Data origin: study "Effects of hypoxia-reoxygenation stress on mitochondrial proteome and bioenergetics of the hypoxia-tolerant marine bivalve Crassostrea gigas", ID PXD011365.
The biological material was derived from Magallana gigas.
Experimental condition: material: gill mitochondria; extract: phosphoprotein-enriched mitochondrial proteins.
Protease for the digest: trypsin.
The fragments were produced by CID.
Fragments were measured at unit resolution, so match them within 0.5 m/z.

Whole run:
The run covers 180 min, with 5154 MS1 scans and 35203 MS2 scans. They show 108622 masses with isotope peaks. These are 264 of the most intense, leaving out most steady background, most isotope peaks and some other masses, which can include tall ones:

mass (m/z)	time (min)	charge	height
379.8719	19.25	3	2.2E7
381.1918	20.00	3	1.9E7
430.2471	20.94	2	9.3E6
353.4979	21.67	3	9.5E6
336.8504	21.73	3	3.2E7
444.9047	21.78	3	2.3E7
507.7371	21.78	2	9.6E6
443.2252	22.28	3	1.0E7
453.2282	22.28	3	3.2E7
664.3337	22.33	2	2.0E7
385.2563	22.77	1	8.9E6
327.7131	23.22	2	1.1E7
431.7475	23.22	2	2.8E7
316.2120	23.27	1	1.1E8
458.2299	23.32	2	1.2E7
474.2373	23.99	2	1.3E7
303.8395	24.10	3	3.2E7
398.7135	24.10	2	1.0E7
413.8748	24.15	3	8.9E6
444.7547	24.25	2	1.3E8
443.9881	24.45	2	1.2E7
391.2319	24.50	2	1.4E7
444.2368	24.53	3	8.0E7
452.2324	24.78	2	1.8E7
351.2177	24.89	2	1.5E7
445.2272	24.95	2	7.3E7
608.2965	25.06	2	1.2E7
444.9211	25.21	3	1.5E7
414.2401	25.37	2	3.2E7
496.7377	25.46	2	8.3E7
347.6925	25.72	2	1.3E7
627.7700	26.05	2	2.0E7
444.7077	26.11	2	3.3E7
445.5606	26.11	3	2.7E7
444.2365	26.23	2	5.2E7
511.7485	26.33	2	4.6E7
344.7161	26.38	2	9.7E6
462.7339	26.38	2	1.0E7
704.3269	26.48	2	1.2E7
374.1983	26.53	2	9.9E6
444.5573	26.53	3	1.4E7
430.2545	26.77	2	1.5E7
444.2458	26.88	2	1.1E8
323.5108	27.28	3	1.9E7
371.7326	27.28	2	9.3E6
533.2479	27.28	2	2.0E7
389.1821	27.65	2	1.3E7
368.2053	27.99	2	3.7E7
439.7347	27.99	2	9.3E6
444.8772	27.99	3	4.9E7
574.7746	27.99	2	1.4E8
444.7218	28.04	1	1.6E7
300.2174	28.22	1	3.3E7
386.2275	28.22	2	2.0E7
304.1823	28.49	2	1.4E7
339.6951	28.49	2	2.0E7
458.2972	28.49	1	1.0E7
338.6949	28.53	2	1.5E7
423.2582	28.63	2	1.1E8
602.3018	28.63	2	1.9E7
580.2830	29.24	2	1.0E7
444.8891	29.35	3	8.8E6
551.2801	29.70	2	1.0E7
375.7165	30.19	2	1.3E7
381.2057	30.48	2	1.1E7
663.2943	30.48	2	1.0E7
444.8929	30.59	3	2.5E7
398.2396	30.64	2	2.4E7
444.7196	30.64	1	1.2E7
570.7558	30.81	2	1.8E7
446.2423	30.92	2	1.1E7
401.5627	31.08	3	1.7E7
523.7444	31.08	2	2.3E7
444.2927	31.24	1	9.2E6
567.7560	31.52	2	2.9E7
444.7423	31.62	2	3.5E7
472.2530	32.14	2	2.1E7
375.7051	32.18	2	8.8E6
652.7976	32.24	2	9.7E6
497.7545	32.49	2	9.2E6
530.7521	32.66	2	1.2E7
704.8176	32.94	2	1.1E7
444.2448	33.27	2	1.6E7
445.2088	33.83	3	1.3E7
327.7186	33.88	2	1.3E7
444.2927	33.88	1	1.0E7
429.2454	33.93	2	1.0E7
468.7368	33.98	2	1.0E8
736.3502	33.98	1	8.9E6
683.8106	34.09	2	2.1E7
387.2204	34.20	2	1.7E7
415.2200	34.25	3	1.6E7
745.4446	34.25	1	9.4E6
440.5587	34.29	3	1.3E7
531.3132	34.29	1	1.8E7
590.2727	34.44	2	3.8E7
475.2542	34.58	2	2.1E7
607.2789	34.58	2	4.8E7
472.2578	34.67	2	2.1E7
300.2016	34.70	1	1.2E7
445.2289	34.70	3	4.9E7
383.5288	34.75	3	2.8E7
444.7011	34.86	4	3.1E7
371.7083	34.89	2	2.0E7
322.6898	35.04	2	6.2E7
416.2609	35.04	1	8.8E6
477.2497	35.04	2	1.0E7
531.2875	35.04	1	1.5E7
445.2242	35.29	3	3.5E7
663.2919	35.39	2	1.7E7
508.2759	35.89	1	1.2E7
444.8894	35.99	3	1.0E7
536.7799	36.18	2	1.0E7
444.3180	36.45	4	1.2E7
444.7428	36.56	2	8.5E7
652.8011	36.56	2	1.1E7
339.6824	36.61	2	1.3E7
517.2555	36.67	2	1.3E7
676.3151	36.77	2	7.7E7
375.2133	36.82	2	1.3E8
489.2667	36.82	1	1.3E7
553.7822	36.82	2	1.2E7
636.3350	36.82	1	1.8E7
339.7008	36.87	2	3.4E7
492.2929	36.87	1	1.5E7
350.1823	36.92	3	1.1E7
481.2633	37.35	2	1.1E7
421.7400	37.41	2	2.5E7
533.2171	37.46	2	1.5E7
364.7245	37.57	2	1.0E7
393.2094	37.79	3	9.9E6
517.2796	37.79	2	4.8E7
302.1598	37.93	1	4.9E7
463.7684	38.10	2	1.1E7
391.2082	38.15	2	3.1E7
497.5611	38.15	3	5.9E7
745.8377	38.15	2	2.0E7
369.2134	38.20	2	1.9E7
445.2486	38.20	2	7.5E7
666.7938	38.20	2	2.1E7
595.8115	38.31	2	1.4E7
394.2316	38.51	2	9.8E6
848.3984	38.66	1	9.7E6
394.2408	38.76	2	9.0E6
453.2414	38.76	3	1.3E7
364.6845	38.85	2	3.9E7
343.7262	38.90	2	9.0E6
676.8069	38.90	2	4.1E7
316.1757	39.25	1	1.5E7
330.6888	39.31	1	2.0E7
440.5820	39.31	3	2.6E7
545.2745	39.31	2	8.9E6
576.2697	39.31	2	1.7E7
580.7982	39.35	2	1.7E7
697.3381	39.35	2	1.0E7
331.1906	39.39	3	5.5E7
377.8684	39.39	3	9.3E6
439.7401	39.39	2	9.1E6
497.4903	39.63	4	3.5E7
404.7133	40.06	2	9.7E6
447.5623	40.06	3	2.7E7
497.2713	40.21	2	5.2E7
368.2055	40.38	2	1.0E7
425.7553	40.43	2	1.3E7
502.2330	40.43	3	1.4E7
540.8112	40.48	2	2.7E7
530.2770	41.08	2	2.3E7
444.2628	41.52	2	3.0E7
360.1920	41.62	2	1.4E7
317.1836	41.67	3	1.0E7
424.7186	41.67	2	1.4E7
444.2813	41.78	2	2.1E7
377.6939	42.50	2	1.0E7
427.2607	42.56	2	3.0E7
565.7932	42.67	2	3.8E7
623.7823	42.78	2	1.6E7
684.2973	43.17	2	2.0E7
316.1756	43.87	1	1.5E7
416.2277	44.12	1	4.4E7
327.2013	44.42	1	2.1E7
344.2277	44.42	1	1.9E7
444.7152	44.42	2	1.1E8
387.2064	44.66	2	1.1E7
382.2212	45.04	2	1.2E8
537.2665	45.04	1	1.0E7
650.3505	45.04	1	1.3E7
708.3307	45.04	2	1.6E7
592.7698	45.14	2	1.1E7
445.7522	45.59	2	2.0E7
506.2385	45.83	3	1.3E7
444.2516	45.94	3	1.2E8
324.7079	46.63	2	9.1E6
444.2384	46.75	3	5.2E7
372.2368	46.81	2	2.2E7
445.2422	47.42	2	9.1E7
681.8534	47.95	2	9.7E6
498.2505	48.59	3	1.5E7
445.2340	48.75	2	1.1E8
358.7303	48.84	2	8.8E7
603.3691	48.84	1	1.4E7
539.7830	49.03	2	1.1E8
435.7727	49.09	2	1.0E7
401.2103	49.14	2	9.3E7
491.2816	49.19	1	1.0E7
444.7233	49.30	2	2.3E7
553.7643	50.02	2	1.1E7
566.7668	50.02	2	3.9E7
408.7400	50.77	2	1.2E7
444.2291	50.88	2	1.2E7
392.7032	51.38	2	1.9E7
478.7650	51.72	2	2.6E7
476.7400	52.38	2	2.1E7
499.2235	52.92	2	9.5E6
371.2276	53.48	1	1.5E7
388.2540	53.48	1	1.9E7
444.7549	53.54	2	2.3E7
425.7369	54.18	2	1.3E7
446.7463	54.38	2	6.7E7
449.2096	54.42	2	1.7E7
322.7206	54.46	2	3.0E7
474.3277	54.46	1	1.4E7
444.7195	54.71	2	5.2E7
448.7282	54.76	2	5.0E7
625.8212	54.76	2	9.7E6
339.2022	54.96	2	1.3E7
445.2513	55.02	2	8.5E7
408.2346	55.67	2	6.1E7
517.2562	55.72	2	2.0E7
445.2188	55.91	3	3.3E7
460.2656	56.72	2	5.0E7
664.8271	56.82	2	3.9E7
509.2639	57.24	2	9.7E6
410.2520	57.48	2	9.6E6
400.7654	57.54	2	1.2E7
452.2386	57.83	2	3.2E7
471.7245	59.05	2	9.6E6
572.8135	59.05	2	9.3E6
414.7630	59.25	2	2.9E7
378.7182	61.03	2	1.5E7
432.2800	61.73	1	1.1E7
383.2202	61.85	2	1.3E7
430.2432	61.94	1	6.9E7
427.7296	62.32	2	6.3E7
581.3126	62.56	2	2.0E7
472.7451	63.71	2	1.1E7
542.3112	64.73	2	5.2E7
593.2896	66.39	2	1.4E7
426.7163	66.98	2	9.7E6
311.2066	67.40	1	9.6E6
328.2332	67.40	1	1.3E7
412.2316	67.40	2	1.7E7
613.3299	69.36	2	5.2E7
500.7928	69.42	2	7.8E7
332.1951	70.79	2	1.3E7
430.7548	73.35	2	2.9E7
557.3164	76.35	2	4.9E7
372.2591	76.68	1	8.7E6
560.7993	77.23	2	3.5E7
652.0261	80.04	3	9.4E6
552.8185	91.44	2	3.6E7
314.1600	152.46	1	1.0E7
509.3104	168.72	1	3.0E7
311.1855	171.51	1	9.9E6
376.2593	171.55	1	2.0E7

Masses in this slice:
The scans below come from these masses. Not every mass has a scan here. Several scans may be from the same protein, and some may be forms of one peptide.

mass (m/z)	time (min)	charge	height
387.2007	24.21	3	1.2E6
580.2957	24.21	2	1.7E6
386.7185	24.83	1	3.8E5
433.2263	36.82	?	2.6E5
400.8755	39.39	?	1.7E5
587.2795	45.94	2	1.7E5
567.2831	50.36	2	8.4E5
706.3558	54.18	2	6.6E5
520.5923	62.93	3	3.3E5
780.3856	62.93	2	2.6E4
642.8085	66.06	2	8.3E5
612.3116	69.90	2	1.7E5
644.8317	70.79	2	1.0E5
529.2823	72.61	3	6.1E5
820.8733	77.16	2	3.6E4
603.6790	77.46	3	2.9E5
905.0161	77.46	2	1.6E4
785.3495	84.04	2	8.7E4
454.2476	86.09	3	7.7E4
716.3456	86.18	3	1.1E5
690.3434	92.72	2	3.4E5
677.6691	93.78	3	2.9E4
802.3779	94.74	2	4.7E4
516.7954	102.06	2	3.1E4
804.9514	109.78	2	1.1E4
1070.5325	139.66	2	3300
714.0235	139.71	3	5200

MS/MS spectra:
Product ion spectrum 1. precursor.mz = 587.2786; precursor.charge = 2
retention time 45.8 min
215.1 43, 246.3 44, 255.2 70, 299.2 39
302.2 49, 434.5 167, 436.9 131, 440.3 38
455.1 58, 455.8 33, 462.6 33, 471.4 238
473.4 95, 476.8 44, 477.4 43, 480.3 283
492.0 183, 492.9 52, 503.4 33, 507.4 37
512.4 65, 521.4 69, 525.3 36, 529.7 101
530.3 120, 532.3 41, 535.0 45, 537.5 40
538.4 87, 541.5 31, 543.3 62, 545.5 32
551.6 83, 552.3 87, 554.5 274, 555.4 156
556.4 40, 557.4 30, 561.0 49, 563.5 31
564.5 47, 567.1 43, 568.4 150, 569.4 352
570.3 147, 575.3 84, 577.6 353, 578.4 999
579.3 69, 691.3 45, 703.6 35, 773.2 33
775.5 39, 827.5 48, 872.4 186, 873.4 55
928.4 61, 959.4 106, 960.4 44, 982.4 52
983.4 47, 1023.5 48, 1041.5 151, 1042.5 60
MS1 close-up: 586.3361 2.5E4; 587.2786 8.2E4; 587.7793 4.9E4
Rank 1: VDSPGYHATLN [very high]
Annotated peaks: y2 = 246.3, y8 = 872.4, y8²⁺ = 436.9, y9 = 959.4, y9²⁺ = 480.3, b2 = 215.1, b3 = 302.2, b8 = 827.5, b9 = 928.4, b10 = 1041.5, y9-H2O²⁺ = 471.4, b10-H2O = 1023.5, precursor-H2O²⁺ = 578.4, y8 iso1 = 873.4, y9 iso1 = 960.4, b10 iso1 = 1042.5

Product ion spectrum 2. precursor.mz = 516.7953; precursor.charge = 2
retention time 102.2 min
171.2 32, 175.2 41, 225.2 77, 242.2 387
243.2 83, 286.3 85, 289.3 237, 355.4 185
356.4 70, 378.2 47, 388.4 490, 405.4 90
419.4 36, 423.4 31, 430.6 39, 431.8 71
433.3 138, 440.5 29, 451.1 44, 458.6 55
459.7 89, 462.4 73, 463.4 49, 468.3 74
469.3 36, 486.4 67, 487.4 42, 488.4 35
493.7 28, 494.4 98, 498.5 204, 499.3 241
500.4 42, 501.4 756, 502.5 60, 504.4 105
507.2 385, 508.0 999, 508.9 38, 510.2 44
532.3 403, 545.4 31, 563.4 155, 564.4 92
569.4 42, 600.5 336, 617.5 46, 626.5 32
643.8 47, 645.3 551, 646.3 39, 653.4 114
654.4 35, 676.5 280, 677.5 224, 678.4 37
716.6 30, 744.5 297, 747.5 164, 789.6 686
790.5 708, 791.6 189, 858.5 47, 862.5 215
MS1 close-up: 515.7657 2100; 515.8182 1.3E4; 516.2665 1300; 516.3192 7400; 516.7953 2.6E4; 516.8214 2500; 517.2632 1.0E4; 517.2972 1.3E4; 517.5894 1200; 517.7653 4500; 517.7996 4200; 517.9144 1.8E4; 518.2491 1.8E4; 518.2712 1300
Rank 1: GLDFVLVNR [very high]
Annotated peaks: y1 = 175.2, y2 = 289.3, y3 = 388.4, y4 = 501.4, y5 = 600.5, y6 = 747.5, y7 = 862.5, y7²⁺ = 431.8, b2 = 171.2, b3 = 286.3, b4 = 433.3, b5 = 532.3, b6 = 645.3, b7 = 744.5, b8 = 858.5, a6 = 617.5, precursor-H2O²⁺ = 508.0, y4 iso1 = 502.5, b6 iso1 = 646.3

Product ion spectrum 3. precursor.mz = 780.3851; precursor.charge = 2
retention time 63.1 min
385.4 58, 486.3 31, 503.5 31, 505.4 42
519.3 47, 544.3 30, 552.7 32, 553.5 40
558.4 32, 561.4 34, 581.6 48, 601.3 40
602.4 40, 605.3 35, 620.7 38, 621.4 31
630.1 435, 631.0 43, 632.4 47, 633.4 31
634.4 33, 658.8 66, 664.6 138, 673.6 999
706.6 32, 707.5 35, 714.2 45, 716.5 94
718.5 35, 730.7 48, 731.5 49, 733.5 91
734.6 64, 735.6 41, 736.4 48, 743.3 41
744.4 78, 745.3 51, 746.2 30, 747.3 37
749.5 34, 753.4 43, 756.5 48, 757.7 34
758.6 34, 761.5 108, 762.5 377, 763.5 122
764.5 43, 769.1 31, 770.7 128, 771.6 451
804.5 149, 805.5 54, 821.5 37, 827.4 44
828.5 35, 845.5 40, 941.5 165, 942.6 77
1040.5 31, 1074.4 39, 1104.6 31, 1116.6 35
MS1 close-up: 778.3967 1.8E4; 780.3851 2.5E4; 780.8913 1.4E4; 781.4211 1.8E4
Against scan 1, the neutral mass is about 386.21 Da heavier. Shared peaks include that scan's b8. Moved by the same mass, divided by the ion's charge: that scan's y2 to 632.4 (y5 here), y8²⁺ to 630.1 (y11²⁺ here), y9²⁺ to 673.6 (y12²⁺ here).
Rank 1: VDSPGYHATLNMVR [very high]
Annotated peaks: y4 = 519.3, y5 = 632.4, y6 = 733.5, y7 = 804.5, y8 = 941.5, y9 = 1104.6, y11²⁺ = 630.1, y12²⁺ = 673.6, b7 = 756.5, b8 = 827.4, y6-NH3 = 716.5, y12-H2O²⁺ = 664.6, b6-H2O = 601.3, precursor-H2O²⁺ = 771.6, y7 iso1 = 805.5, y8 iso1 = 942.6

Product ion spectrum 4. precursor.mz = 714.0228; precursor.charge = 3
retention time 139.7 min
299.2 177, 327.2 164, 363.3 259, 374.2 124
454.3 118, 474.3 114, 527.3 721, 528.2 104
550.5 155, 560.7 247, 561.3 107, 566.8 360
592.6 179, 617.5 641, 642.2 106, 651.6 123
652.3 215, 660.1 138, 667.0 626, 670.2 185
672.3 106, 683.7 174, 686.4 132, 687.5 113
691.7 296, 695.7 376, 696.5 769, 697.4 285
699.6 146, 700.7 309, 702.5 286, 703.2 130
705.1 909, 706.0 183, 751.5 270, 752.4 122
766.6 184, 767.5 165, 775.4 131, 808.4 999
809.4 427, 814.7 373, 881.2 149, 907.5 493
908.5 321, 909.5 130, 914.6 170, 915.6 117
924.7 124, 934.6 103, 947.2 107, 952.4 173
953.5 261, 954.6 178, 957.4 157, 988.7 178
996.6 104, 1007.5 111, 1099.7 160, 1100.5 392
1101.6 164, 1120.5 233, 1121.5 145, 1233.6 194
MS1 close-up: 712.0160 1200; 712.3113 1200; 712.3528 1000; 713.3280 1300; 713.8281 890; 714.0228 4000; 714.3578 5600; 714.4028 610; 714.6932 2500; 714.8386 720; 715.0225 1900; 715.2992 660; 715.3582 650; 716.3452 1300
Rank 1: LNVYC(cam)DNQLIVGC(cam)PISFK [high]
Annotated peaks: y6 = 751.5, y7 = 808.4, y8 = 907.5, y8²⁺ = 454.3, b3 = 327.2, b8 = 1007.5, b9 = 1120.5, b9²⁺ = 560.7, b10 = 1233.6, b10²⁺ = 617.5, b11²⁺ = 667.0, b12²⁺ = 695.7, b13²⁺ = 775.4, y3-H2O = 363.3, b12-H2O²⁺ = 686.4, b13-H2O²⁺ = 766.6, b17-H2O²⁺ = 988.7, a3 = 299.2, y6 iso1 = 752.4, y7 iso1 = 809.4, y8 iso1 = 908.5, b9 iso1 = 1121.5

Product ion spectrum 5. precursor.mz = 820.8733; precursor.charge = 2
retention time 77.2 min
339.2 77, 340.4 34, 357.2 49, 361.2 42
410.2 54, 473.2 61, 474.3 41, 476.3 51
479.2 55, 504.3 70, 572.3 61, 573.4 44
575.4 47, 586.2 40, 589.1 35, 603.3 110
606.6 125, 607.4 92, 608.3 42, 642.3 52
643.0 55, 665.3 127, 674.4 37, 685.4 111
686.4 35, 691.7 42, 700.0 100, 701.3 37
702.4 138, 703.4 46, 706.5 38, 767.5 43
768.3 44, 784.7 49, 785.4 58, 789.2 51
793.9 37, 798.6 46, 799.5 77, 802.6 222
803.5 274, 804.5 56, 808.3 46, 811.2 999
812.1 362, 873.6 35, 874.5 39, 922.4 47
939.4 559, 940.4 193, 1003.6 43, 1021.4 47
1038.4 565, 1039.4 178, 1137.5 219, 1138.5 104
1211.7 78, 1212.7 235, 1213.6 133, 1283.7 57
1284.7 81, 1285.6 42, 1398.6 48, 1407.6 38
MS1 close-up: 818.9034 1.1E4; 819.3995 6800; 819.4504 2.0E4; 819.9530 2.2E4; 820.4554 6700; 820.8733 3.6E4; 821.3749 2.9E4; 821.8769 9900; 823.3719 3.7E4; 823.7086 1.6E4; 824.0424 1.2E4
Rank 1: IENFVVNC(cam)GENMSK [very high]
Annotated peaks: y4 = 479.2, y6 = 665.3, y8 = 939.4, y9 = 1038.4, y10 = 1137.5, y11 = 1284.7, y12 = 1398.6, y12²⁺ = 700.0, b3 = 357.2, b4 = 504.3, b5 = 603.3, b6 = 702.4, b12 = 1407.6, y7-NH3 = 808.3, y8-NH3 = 922.4, y9-NH3 = 1021.4, b3-H2O = 339.2, b5-NH3 = 586.2, b6-NH3 = 685.4, b7-H2O = 798.6, b7-NH3 = 799.5, a4 = 476.3, a5 = 575.4, a6 = 674.4, b6-NH3 iso1 = 686.4, b6 iso1 = 703.4, y8 iso1 = 940.4, y9 iso1 = 1039.4, y10 iso1 = 1138.5, y11 iso1 = 1285.6

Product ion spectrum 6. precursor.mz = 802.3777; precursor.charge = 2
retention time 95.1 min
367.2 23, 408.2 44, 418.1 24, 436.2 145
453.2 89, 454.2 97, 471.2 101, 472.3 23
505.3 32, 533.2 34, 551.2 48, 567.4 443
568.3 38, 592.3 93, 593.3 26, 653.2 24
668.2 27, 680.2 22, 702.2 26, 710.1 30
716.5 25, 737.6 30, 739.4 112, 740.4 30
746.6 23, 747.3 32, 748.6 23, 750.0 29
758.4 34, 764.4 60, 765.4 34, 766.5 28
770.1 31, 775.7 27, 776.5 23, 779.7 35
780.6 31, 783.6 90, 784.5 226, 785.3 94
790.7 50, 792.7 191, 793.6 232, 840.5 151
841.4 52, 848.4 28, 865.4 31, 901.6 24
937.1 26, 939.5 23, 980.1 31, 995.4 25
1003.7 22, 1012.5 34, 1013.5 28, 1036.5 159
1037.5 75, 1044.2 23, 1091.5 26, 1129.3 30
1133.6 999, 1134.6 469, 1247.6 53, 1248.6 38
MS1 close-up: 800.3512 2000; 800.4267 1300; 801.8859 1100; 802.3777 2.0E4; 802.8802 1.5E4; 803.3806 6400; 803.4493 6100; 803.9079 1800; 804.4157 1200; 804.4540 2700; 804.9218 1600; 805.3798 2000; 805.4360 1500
Rank 1: GPDSNPPVTFSWSGR [very high]
Annotated peaks: y4 = 505.3, y5 = 592.3, y6 = 739.4, y7 = 840.5, y8 = 939.5, y9 = 1036.5, y10 = 1133.6, y10²⁺ = 567.4, y11 = 1247.6, b5 = 471.2, b6 = 568.3, b8 = 764.4, b9 = 865.4, b10 = 1012.5, b5-H2O = 453.2, b5-NH3 = 454.2, b6-NH3 = 551.2, b8-NH3 = 747.3, b9-NH3 = 848.4, b10-NH3 = 995.4, precursor-H2O²⁺ = 793.6, b5 iso1 = 472.3, y5 iso1 = 593.3, y6 iso1 = 740.4, b8 iso1 = 765.4, y7 iso1 = 841.4, y9 iso1 = 1037.5, y10 iso1 = 1134.6, y11 iso1 = 1248.6

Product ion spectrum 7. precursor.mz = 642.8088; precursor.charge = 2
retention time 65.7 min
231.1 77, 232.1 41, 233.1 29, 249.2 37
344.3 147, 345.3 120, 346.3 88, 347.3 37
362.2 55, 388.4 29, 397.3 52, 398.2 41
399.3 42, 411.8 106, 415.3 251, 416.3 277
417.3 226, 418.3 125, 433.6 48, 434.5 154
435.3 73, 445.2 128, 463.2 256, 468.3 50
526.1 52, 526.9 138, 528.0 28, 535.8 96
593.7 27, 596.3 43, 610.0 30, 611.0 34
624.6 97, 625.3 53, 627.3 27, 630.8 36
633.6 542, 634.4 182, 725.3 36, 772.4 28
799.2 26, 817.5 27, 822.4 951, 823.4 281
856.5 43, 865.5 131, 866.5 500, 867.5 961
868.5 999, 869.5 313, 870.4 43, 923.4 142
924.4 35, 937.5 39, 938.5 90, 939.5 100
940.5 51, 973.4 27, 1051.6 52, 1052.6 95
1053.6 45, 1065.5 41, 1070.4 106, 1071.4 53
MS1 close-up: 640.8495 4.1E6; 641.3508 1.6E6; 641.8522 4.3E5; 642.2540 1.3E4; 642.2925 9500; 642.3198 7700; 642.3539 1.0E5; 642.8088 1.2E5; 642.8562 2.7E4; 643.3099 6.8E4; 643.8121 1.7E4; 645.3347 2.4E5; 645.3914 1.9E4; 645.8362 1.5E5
Rank 1: VDFTPEGAGTYK [very high]
Annotated peaks: y4 = 468.3, y6 = 596.3, y7 = 725.3, y8 = 822.4, y8²⁺ = 411.8, y9 = 923.4, y10 = 1070.4, y10²⁺ = 535.8, b3 = 362.2, b4 = 463.2, b8 = 817.5, y10-H2O = 1052.6, y10-H2O²⁺ = 526.9, b3-H2O = 344.3, b4-H2O = 445.2, b9-H2O = 856.5, precursor-H2O²⁺ = 633.6, y8 iso1 = 823.4, y9 iso1 = 924.4, y10 iso1 = 1071.4

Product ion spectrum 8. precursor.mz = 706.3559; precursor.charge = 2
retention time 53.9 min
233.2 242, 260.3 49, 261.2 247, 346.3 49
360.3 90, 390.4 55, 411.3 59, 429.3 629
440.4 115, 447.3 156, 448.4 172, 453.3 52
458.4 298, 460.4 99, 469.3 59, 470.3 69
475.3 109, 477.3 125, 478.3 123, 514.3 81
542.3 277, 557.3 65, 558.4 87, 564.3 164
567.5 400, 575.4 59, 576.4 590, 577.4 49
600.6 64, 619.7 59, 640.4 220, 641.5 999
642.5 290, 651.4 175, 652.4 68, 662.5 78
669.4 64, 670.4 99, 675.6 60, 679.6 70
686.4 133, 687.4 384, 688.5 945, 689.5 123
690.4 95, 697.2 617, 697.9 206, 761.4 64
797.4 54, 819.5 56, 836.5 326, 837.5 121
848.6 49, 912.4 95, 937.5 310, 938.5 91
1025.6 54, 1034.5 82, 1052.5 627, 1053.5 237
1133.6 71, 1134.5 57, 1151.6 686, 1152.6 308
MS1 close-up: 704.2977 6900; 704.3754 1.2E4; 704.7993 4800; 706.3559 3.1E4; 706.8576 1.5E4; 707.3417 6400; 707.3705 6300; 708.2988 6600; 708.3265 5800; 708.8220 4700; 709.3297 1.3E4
Rank 1: FIVDTQGSSSGSVK [very high]
Annotated peaks: y4 = 390.4, y5 = 477.3, y6 = 564.3, y7 = 651.4, y9 = 836.5, y10 = 937.5, y10²⁺ = 469.3, y11 = 1052.5, y12 = 1151.6, b2 = 261.2, b3 = 360.3, b4 = 475.3, b7 = 761.4, b8 = 848.6, y9-NH3 = 819.5, y11-H2O = 1034.5, y12-H2O = 1133.6, y12-H2O²⁺ = 567.5, b5-H2O = 558.4, b6-H2O = 686.4, b6-NH3 = 687.4, a2 = 233.2, a4 = 447.3, b5 or y12²⁺ = 576.4, precursor-H2O²⁺ = 697.2, y7 iso1 = 652.4, y9 iso1 = 837.5, y10 iso1 = 938.5, y11 iso1 = 1053.5, y12 iso1 = 1152.6

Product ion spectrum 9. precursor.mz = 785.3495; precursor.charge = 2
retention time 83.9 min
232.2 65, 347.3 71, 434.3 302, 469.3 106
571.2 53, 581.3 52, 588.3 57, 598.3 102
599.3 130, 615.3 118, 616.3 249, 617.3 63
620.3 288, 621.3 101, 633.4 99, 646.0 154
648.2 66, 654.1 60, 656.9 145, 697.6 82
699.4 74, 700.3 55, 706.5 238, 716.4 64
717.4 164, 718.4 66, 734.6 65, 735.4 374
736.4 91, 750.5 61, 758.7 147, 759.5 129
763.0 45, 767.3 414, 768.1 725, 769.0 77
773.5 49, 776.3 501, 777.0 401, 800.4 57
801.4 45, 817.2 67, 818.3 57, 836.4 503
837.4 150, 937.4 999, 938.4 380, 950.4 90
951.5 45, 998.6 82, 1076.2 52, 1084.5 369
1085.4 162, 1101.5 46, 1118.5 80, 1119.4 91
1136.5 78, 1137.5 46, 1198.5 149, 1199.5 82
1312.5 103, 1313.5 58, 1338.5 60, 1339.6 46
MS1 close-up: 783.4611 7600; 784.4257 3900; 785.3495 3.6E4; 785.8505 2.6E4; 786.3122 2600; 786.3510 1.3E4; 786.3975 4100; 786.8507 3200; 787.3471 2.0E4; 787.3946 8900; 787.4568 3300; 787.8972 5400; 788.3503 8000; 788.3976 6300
Rank 1: GTVNNFTTDWSDGR [very high]
Annotated peaks: y2 = 232.2, y3 = 347.3, y4 = 434.3, y5 = 620.3, y6 = 735.4, y7 = 836.4, y8 = 937.4, y9 = 1084.5, y10 = 1198.5, y11 = 1312.5, y11²⁺ = 656.9, y12²⁺ = 706.5, b6 = 633.4, b9 = 950.4, b10 = 1136.5, b12 = 1338.5, b5-NH3 = 469.3, b6-H2O = 615.3, b6-NH3 = 616.3, b7-H2O = 716.4, b7-NH3 = 717.4, b10-H2O = 1118.5, b10-NH3 = 1119.4, precursor-H2O²⁺ = 776.3, b6-NH3 iso1 = 617.3, y5 iso1 = 621.3, y6 iso1 = 736.4, y7 iso1 = 837.4, y8 iso1 = 938.4, b9 iso1 = 951.5, y9 iso1 = 1085.4, b10 iso1 = 1137.5, y10 iso1 = 1199.5, y11 iso1 = 1313.5, b12 iso1 = 1339.6

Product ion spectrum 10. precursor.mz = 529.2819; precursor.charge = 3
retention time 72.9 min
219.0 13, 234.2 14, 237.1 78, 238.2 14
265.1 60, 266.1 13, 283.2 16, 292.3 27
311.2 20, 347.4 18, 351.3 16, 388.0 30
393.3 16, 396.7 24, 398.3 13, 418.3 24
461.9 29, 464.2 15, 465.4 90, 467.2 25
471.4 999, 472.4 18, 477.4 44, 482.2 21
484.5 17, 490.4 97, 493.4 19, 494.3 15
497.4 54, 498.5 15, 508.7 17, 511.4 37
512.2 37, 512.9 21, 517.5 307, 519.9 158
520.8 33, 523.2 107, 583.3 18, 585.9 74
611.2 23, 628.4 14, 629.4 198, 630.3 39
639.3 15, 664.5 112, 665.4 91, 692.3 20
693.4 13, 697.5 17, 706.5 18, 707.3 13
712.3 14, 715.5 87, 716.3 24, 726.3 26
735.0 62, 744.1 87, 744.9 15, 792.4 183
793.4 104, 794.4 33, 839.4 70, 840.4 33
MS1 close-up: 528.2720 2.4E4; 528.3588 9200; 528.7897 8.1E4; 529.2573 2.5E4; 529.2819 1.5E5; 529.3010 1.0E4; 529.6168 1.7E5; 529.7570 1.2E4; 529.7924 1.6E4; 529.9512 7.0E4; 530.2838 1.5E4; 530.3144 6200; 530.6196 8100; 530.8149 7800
Rank 1: VGTASFTPLETGIHR [very high]
Annotated peaks: y4 = 482.2, y8²⁺ = 461.9, y10²⁺ = 585.9, y11²⁺ = 629.4, y13²⁺ = 715.5, y14²⁺ = 744.1, b7 = 664.5, y14-H2O³⁺ = 490.4, y13-H2O³⁺ or b14³⁺ = 471.4, precursor-H2O³⁺ = 523.2

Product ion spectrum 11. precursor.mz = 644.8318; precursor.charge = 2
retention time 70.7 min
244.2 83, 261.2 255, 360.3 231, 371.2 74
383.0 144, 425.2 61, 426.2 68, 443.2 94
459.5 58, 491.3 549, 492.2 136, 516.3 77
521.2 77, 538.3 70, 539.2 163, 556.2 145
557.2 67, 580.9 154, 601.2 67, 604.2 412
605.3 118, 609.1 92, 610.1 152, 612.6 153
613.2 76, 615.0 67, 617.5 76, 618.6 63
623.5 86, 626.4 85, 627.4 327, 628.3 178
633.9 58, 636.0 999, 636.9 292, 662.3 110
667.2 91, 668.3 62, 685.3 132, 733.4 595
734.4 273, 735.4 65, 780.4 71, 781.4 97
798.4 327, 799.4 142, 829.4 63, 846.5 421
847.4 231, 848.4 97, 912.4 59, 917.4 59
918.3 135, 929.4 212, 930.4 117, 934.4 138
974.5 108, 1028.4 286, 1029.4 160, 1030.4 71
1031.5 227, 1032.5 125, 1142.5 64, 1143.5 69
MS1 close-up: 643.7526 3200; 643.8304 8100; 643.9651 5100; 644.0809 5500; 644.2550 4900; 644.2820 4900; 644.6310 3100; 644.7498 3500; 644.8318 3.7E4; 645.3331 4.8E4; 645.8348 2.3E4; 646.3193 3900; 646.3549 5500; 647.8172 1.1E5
Rank 1: AGEGQLEIMVNK [very high]
Annotated peaks: y2 = 261.2, y3 = 360.3, y4 = 491.3, y5 = 604.2, y6 = 733.4, y7 = 846.5, y8 = 974.5, y9 = 1031.5, y9²⁺ = 516.3, y10²⁺ = 580.9, b5 = 443.2, b6 = 556.2, b7 = 685.3, b8 = 798.4, b9 = 929.4, b10 = 1028.4, b11 = 1142.5, y2-NH3 = 244.2, y7-NH3 = 829.4, y10-NH3 = 1143.5, b5-H2O = 425.2, b5-NH3 = 426.2, b6-H2O = 538.3, b6-NH3 = 539.2, b7-H2O = 667.2, b8-H2O = 780.4, b8-NH3 = 781.4, b9-NH3 = 912.4, precursor-H2O²⁺ = 636.0, y4 iso1 = 492.2, b6 iso1 = 557.2, y5 iso1 = 605.3, y6 iso1 = 734.4, b8 iso1 = 799.4, y7 iso1 = 847.4, b9 iso1 = 930.4, b10 iso1 = 1029.4, y9 iso1 = 1032.5

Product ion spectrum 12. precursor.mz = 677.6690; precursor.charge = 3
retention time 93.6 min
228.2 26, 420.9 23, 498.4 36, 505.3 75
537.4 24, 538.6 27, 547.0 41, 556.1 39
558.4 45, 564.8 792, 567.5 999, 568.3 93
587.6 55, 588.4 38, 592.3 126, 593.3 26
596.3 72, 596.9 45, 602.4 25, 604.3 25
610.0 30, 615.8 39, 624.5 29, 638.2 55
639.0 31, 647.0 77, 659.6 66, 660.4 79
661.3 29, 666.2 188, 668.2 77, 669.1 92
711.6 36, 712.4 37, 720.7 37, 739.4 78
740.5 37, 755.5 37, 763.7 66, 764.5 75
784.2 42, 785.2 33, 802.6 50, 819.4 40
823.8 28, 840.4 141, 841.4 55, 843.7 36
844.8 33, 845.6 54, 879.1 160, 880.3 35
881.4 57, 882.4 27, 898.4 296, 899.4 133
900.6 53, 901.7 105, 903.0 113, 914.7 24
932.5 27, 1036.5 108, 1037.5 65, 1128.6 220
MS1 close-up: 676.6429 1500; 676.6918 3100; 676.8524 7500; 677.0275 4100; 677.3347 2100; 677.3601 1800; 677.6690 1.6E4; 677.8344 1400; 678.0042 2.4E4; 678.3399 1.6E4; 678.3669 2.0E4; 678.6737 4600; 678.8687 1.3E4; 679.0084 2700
Against scan 6, this peptide measures about 427.24 Da heavier. Recurring here: scan 6's y4, y5, y6, y7, y9 and y10²⁺. Moved by the same mass: that scan's b5 to 898.4 (b9 here).
Rank 1: ADLKGPDSNPPVTFSWSGR [very high]
Annotated peaks: y4 = 505.3, y5 = 592.3, y6 = 739.4, y7 = 840.4, y9 = 1036.5, y10²⁺ = 567.5, y11²⁺ = 624.5, y15²⁺ = 802.6, b9 = 898.4, b10²⁺ = 498.4, b11²⁺ = 547.0, b13²⁺ = 647.0, y5 iso1 = 593.3, y6 iso1 = 740.5, y7 iso1 = 841.4, b9 iso1 = 899.4, y9 iso1 = 1037.5

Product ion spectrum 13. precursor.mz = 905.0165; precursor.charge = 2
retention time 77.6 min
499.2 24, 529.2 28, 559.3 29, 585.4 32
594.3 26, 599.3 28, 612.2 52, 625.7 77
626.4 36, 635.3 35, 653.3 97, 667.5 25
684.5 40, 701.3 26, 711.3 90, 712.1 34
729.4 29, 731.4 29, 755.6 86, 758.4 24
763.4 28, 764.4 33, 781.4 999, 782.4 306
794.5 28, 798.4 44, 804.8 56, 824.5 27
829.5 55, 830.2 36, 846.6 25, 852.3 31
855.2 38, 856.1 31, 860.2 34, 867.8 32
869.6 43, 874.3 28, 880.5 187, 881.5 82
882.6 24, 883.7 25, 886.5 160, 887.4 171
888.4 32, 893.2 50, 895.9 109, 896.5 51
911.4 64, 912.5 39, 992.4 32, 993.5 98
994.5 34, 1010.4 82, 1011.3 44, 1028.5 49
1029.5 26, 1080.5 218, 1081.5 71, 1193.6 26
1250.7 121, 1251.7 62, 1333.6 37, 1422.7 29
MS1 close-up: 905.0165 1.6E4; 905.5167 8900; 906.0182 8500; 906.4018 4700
Rank 1: VTVSGDGLSLVPVNRPAK [very high]
Annotated peaks: y5 = 585.4, y7 = 781.4, y8 = 880.5, y9 = 993.5, y10 = 1080.5, y11 = 1193.6, y12 = 1250.7, y14 = 1422.7, y15²⁺ = 755.6, b6 = 559.3, b8 = 729.4, b11 = 1028.5, y7-H2O = 763.4, y7-NH3 = 764.4, b8-H2O = 711.3, b9-H2O = 798.4, b10-H2O = 911.4, b11-H2O = 1010.4, a8 = 701.3, precursor-H2O²⁺ = 895.9, b8-H2O iso1 = 712.1, y7 iso1 = 782.4, y8 iso1 = 881.5, b10-H2O iso1 = 912.5, y9 iso1 = 994.5, b11-H2O iso1 = 1011.3, b11 iso1 = 1029.5, y10 iso1 = 1081.5, y12 iso1 = 1251.7

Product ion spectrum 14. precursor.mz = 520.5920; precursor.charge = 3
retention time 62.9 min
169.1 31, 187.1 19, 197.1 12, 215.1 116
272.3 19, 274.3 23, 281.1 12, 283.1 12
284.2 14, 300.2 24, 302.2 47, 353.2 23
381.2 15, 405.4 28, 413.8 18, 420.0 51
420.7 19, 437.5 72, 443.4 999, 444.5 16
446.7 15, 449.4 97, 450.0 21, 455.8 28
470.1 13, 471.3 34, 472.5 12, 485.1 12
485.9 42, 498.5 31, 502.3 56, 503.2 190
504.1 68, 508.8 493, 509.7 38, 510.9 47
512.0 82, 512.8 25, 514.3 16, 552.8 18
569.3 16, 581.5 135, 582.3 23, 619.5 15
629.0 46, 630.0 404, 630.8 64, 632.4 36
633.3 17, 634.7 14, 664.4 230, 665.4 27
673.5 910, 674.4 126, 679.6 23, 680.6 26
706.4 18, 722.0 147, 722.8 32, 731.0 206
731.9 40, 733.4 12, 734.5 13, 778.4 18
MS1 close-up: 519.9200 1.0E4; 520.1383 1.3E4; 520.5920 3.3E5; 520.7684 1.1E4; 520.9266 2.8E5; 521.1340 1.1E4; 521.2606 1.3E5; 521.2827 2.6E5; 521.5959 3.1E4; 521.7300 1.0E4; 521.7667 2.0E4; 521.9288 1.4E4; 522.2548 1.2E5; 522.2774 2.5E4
Same neutral mass as scan 3, in a different charge state and at about the same time. The peaks in common include scan 3's y5, y11²⁺ and y12²⁺.
Rank 1: VDSPGYHATLNMVR [very high]
Annotated peaks: y5 = 632.4, y8²⁺ = 471.3, y10²⁺ = 581.5, y11²⁺ = 630.0, y12²⁺ = 673.5, y12³⁺ = 449.4, y13²⁺ = 731.0, b2 = 215.1, b3 = 302.2, y4-NH3 = 502.3, y12-H2O²⁺ = 664.4, y12-H2O³⁺ = 443.4, y13-H2O²⁺ = 722.0, y5 iso1 = 633.3

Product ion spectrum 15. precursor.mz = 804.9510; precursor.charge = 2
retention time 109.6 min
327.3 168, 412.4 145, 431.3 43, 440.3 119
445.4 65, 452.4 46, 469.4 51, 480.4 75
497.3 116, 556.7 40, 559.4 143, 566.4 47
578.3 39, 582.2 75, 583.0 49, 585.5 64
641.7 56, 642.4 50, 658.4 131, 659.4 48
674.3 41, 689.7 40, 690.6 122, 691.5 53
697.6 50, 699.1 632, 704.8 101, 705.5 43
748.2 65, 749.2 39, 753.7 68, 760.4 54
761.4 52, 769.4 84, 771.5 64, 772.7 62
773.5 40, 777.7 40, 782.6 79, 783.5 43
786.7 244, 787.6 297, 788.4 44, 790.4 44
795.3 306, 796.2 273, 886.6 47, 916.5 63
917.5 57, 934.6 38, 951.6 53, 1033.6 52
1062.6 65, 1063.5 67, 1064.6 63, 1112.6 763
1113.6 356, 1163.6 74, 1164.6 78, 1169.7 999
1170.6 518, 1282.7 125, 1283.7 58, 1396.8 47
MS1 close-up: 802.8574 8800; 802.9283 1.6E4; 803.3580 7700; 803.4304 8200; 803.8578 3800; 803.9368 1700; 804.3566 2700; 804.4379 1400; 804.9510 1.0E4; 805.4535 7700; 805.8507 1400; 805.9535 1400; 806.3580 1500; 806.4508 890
Rank 1: LVNIGPEDIVNANLK [very high]
Annotated peaks: y4 = 445.4, y5 = 559.4, y6 = 658.4, y7 = 771.5, y8 = 886.6, y10 = 1112.6, y11 = 1169.7, y11²⁺ = 585.5, y12 = 1282.7, y13 = 1396.8, y13²⁺ = 699.1, b3 = 327.3, b4 = 440.3, b5 = 497.3, b9 = 951.6, b11 = 1164.6, b5-NH3 = 480.4, b7-H2O = 705.5, b10-NH3 = 1033.6, a4 = 412.4, a5 = 469.4, a6 = 566.4, y6 iso1 = 659.4, y10 iso1 = 1113.6, y11 iso1 = 1170.6, y12 iso1 = 1283.7

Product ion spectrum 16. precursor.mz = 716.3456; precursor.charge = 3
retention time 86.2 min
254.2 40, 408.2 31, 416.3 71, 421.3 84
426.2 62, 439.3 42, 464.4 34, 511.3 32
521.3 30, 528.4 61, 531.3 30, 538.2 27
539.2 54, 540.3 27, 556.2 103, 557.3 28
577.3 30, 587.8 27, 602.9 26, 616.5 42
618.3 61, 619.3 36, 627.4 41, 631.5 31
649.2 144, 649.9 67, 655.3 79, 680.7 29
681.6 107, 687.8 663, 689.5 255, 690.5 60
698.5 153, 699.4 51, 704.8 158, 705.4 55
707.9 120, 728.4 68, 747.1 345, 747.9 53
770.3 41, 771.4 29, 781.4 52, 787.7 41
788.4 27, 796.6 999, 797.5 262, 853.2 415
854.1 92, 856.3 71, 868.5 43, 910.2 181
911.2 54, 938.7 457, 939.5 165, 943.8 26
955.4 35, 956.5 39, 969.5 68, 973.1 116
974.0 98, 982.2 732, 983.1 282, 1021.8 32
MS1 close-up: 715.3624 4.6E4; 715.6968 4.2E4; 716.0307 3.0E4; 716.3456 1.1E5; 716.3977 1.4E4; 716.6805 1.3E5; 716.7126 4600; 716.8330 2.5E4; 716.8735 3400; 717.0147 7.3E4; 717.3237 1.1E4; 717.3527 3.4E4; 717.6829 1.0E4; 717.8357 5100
Rank 1: SPSGNIVDFSSTSSYSDLRK [very high]
Annotated peaks: y3 = 416.3, y4 = 531.3, y5 = 618.3, y6 = 781.4, y7 = 868.5, y8 = 955.4, y12²⁺ = 689.5, y13²⁺ = 747.1, y14²⁺ = 796.6, y15²⁺ = 853.2, y16²⁺ = 910.2, y17²⁺ = 938.7, y18²⁺ = 982.2, y19³⁺ = 687.8, b6 = 556.2, b7 = 655.3, b8 = 770.3, y18-H2O²⁺ = 973.1, b3-H2O = 254.2, b6-NH3 = 539.2, b6 iso1 = 557.3

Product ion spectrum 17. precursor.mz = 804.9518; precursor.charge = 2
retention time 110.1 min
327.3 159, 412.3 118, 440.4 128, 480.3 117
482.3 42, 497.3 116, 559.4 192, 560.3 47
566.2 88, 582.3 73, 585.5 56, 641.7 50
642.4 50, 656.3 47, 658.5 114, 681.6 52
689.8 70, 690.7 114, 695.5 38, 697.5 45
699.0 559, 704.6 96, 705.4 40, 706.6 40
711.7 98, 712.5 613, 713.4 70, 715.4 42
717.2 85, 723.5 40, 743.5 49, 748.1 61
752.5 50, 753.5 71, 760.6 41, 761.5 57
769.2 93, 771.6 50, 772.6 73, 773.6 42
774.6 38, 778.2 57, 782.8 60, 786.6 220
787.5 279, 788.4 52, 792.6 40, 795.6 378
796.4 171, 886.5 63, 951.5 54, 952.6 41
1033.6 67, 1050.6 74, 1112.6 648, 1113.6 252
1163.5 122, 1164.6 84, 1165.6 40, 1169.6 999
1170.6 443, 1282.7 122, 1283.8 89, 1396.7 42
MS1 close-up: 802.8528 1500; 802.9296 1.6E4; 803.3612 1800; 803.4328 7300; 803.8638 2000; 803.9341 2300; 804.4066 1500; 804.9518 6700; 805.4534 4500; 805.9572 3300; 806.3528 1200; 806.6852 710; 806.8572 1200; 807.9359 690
Same precursor as scan 15. The peaks in common include that scan's y7, y8, y10, y11, y11²⁺, y12, y13 and y13²⁺.
Rank 1: LVNIGPEDIVNANLK [very high]
Annotated peaks: y5 = 559.4, y6 = 658.5, y7 = 771.6, y8 = 886.5, y10 = 1112.6, y11 = 1169.6, y11²⁺ = 585.5, y12 = 1282.7, y13 = 1396.7, y13²⁺ = 699.0, b3 = 327.3, b4 = 440.4, b5 = 497.3, b7 = 723.5, b9 = 951.5, b10 = 1050.6, y7-H2O = 753.5, b5-NH3 = 480.3, b10-NH3 = 1033.6, a4 = 412.3, a7 = 695.5, precursor-H2O²⁺ = 795.6, y5 iso1 = 560.3, b9 iso1 = 952.6, y10 iso1 = 1113.6, y11 iso1 = 1170.6, y12 iso1 = 1283.8

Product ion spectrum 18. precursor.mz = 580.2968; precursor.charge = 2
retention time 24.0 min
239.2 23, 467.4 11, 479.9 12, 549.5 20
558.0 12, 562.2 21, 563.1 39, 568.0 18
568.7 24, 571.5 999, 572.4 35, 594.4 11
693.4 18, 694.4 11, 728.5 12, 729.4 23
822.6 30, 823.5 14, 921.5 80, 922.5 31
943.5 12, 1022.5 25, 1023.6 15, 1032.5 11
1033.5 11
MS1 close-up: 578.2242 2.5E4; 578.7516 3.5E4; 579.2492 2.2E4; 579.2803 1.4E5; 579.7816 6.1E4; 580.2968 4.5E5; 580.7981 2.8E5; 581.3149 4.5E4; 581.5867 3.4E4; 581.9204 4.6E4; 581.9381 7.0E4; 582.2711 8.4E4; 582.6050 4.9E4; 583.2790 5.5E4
Rank 1: HTVEVQYAGR [very high]
Annotated peaks: y7 = 822.6, y8 = 921.5, y9 = 1022.5, b2 = 239.2, precursor-H2O²⁺ = 571.5, y7 iso1 = 823.5, y8 iso1 = 922.5, y9 iso1 = 1023.6

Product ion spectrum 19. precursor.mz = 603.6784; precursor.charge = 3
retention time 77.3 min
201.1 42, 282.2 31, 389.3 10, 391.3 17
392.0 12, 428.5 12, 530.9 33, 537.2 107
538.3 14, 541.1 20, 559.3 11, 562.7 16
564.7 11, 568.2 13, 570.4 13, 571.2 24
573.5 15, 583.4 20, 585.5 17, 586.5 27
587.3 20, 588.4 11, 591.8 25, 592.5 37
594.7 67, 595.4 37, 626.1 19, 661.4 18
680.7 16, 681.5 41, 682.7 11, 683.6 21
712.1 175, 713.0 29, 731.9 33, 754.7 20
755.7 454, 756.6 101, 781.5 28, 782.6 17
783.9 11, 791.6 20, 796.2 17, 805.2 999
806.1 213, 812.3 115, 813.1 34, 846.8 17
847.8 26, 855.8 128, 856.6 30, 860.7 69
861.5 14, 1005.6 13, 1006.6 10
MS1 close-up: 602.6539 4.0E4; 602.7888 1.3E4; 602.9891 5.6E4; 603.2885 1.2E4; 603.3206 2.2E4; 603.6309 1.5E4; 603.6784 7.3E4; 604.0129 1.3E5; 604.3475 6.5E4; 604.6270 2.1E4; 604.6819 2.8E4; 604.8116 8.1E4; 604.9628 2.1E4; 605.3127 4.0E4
Rank 1: VTVSGDGLSLVPVNRPAK [very high]
Annotated peaks: y7 = 781.5, y13²⁺ = 683.6, y14²⁺ = 712.1, y15²⁺ = 755.7, y16²⁺ = 805.2, y16³⁺ = 537.2, y17²⁺ = 855.8, b3-H2O = 282.2, y7 iso1 = 782.6

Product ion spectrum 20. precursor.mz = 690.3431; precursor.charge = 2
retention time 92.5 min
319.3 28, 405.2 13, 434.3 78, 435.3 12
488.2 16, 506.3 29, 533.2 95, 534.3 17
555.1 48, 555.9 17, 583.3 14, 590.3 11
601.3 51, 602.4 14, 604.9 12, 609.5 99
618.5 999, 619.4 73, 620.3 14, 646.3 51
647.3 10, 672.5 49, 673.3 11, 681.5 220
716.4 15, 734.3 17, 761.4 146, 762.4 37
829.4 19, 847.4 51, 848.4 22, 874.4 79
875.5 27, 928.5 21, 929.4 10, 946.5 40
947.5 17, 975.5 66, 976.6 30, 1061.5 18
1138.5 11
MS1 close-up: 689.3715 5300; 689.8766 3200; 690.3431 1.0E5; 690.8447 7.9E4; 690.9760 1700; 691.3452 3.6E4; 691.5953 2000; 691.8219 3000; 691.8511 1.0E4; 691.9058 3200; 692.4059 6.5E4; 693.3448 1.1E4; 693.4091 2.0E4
Rank 1: GSPYTLDIVDSGR [very high]
Annotated peaks: y3 = 319.3, y4 = 434.3, y5 = 533.2, y6 = 646.3, y7 = 761.4, y8 = 874.4, y9 = 975.5, y11²⁺ = 618.5, b5 = 506.3, b6 = 619.4, b7 = 734.3, b8 = 847.4, b9 = 946.5, y11-H2O²⁺ = 609.5, b6-H2O = 601.3, b7-H2O = 716.4, b9-H2O = 928.5, precursor-H2O²⁺ = 681.5, y4 iso1 = 435.3, y5 iso1 = 534.3, b6-H2O iso1 = 602.4, b6 iso1 = 620.3, y6 iso1 = 647.3, y7 iso1 = 762.4, b8 iso1 = 848.4, y8 iso1 = 875.5, b9-H2O iso1 = 929.4, b9 iso1 = 947.5, y9 iso1 = 976.6

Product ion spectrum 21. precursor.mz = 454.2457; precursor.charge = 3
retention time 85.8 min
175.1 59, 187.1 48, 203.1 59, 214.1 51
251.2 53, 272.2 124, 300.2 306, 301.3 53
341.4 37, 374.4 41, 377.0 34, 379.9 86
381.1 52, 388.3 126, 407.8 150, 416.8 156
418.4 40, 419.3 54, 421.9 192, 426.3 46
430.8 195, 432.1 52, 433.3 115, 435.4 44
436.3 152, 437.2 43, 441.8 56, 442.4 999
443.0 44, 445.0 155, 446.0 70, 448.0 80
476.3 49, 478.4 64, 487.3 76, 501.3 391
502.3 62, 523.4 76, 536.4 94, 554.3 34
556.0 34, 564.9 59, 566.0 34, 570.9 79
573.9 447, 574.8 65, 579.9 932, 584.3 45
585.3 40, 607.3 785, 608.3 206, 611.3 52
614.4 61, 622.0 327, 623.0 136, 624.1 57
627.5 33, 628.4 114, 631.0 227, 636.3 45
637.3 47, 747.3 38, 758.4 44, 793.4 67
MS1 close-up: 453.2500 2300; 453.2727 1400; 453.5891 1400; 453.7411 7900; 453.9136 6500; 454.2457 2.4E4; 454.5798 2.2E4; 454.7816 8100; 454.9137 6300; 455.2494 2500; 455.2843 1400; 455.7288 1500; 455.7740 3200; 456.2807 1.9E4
Rank 1: DSSDRWILIQK [very high]
Annotated peaks: y3 = 388.3, y4 = 501.3, y8²⁺ = 536.4, y9²⁺ = 579.9, b2 = 203.1, b6 = 747.3, b7²⁺ = 430.8, b7-H2O²⁺ = 421.9, a2 = 175.1, b5-H2O²⁺ or b3-H2O = 272.2, y4 iso1 = 502.3

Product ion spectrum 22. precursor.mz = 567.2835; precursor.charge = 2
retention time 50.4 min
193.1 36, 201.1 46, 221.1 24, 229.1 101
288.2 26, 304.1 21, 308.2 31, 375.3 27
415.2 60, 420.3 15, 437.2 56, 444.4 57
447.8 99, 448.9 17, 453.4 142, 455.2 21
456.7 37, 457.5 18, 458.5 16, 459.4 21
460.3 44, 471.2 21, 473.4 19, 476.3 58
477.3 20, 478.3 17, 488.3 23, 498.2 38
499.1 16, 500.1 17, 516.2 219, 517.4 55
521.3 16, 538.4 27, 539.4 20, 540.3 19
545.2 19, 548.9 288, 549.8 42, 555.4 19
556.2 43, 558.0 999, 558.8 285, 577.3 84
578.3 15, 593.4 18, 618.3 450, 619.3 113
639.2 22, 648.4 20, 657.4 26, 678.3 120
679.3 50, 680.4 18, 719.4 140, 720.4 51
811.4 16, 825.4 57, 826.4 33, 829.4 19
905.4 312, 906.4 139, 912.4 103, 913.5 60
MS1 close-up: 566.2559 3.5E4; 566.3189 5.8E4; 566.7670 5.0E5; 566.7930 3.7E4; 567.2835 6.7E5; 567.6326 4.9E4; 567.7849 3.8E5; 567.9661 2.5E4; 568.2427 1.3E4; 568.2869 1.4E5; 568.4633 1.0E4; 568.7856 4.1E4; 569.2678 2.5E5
Rank 1: VEWTPTSTGR [very high]
Annotated peaks: y6 = 618.3, y7 = 719.4, y8 = 905.4, y8²⁺ = 453.4, b2 = 229.1, b3 = 415.2, b4 = 516.2, b4-H2O = 498.2, a2 = 201.1, a4 = 488.3, precursor-H2O²⁺ = 558.0, b4-H2O iso1 = 499.1, b4 iso1 = 517.4, y6 iso1 = 619.3, y7 iso1 = 720.4, y8 iso1 = 906.4

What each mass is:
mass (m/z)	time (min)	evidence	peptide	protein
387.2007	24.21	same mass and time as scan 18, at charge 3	HTVEVQYAGR	Calponin-homology (CH) domain-containing protein (A0A8W8IQJ7)
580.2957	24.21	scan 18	HTVEVQYAGR	Calponin-homology (CH) domain-containing protein (A0A8W8IQJ7)
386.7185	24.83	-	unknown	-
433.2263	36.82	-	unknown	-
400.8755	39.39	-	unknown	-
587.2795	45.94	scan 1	VDSPGYHATLN	Calponin-homology (CH) domain-containing protein (A0A8W8IQJ7)
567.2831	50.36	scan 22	VEWTPTSTGR	Calponin-homology (CH) domain-containing protein (A0A8W8IQJ7)
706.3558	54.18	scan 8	FIVDTQGSSSGSVK	Calponin-homology (CH) domain-containing protein (A0A8W8IQJ7)
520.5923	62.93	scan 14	VDSPGYHATLNMVR	Calponin-homology (CH) domain-containing protein (A0A8W8IQJ7)
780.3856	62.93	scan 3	VDSPGYHATLNMVR	Calponin-homology (CH) domain-containing protein (A0A8W8IQJ7)
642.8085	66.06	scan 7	VDFTPEGAGTYK	Calponin-homology (CH) domain-containing protein (A0A8W8IQJ7)
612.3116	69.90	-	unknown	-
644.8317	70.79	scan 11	AGEGQLEIMVNK	Calponin-homology (CH) domain-containing protein (A0A8W8IQJ7)
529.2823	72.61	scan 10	VGTASFTPLETGIHR	Calponin-homology (CH) domain-containing protein (A0A8W8IQJ7)
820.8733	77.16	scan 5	IENFVVNC(cam)GENMSK	Calponin-homology (CH) domain-containing protein (A0A8W8IQJ7)
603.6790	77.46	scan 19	VTVSGDGLSLVPVNRPAK	Calponin-homology (CH) domain-containing protein (A0A8W8IQJ7)
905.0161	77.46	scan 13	VTVSGDGLSLVPVNRPAK	Calponin-homology (CH) domain-containing protein (A0A8W8IQJ7)
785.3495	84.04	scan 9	GTVNNFTTDWSDGR	Calponin-homology (CH) domain-containing protein (A0A8W8IQJ7)
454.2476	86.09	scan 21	DSSDRWILIQK	Calponin-homology (CH) domain-containing protein (A0A8W8IQJ7)
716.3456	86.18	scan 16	SPSGNIVDFSSTSSYSDLRK	Calponin-homology (CH) domain-containing protein (A0A8W8IQJ7)
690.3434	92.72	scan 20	GSPYTLDIVDSGR	Calponin-homology (CH) domain-containing protein (A0A8W8IQJ7)
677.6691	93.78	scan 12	ADLKGPDSNPPVTFSWSGR	Calponin-homology (CH) domain-containing protein (A0A8W8IQJ7)
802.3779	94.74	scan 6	GPDSNPPVTFSWSGR	Calponin-homology (CH) domain-containing protein (A0A8W8IQJ7)
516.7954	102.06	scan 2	GLDFVLVNR	a variant or close relative of Calponin-homology (CH) domain-containing protein (A0A8W8IQJ7)
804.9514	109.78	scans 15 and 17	LVNIGPEDIVNANLK	Calponin-homology (CH) domain-containing protein (A0A8W8IQJ7)
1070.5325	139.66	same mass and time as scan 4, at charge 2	LNVYC(cam)DNQLIVGC(cam)PISFK	Calponin-homology (CH) domain-containing protein (A0A8W8IQJ7)
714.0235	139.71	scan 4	LNVYC(cam)DNQLIVGC(cam)PISFK	Calponin-homology (CH) domain-containing protein (A0A8W8IQJ7)

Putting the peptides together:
- Scans 1, 2, 3, 4, 5, 6, 7, 8, 9, 10, 11, 12, 13, 14, 15, 16, 17, 18, 19, 20, 21 and 22: 19 peptides of Calponin-homology (CH) domain-containing protein (A0A8W8IQJ7, Magallana gigas) or of its close relatives.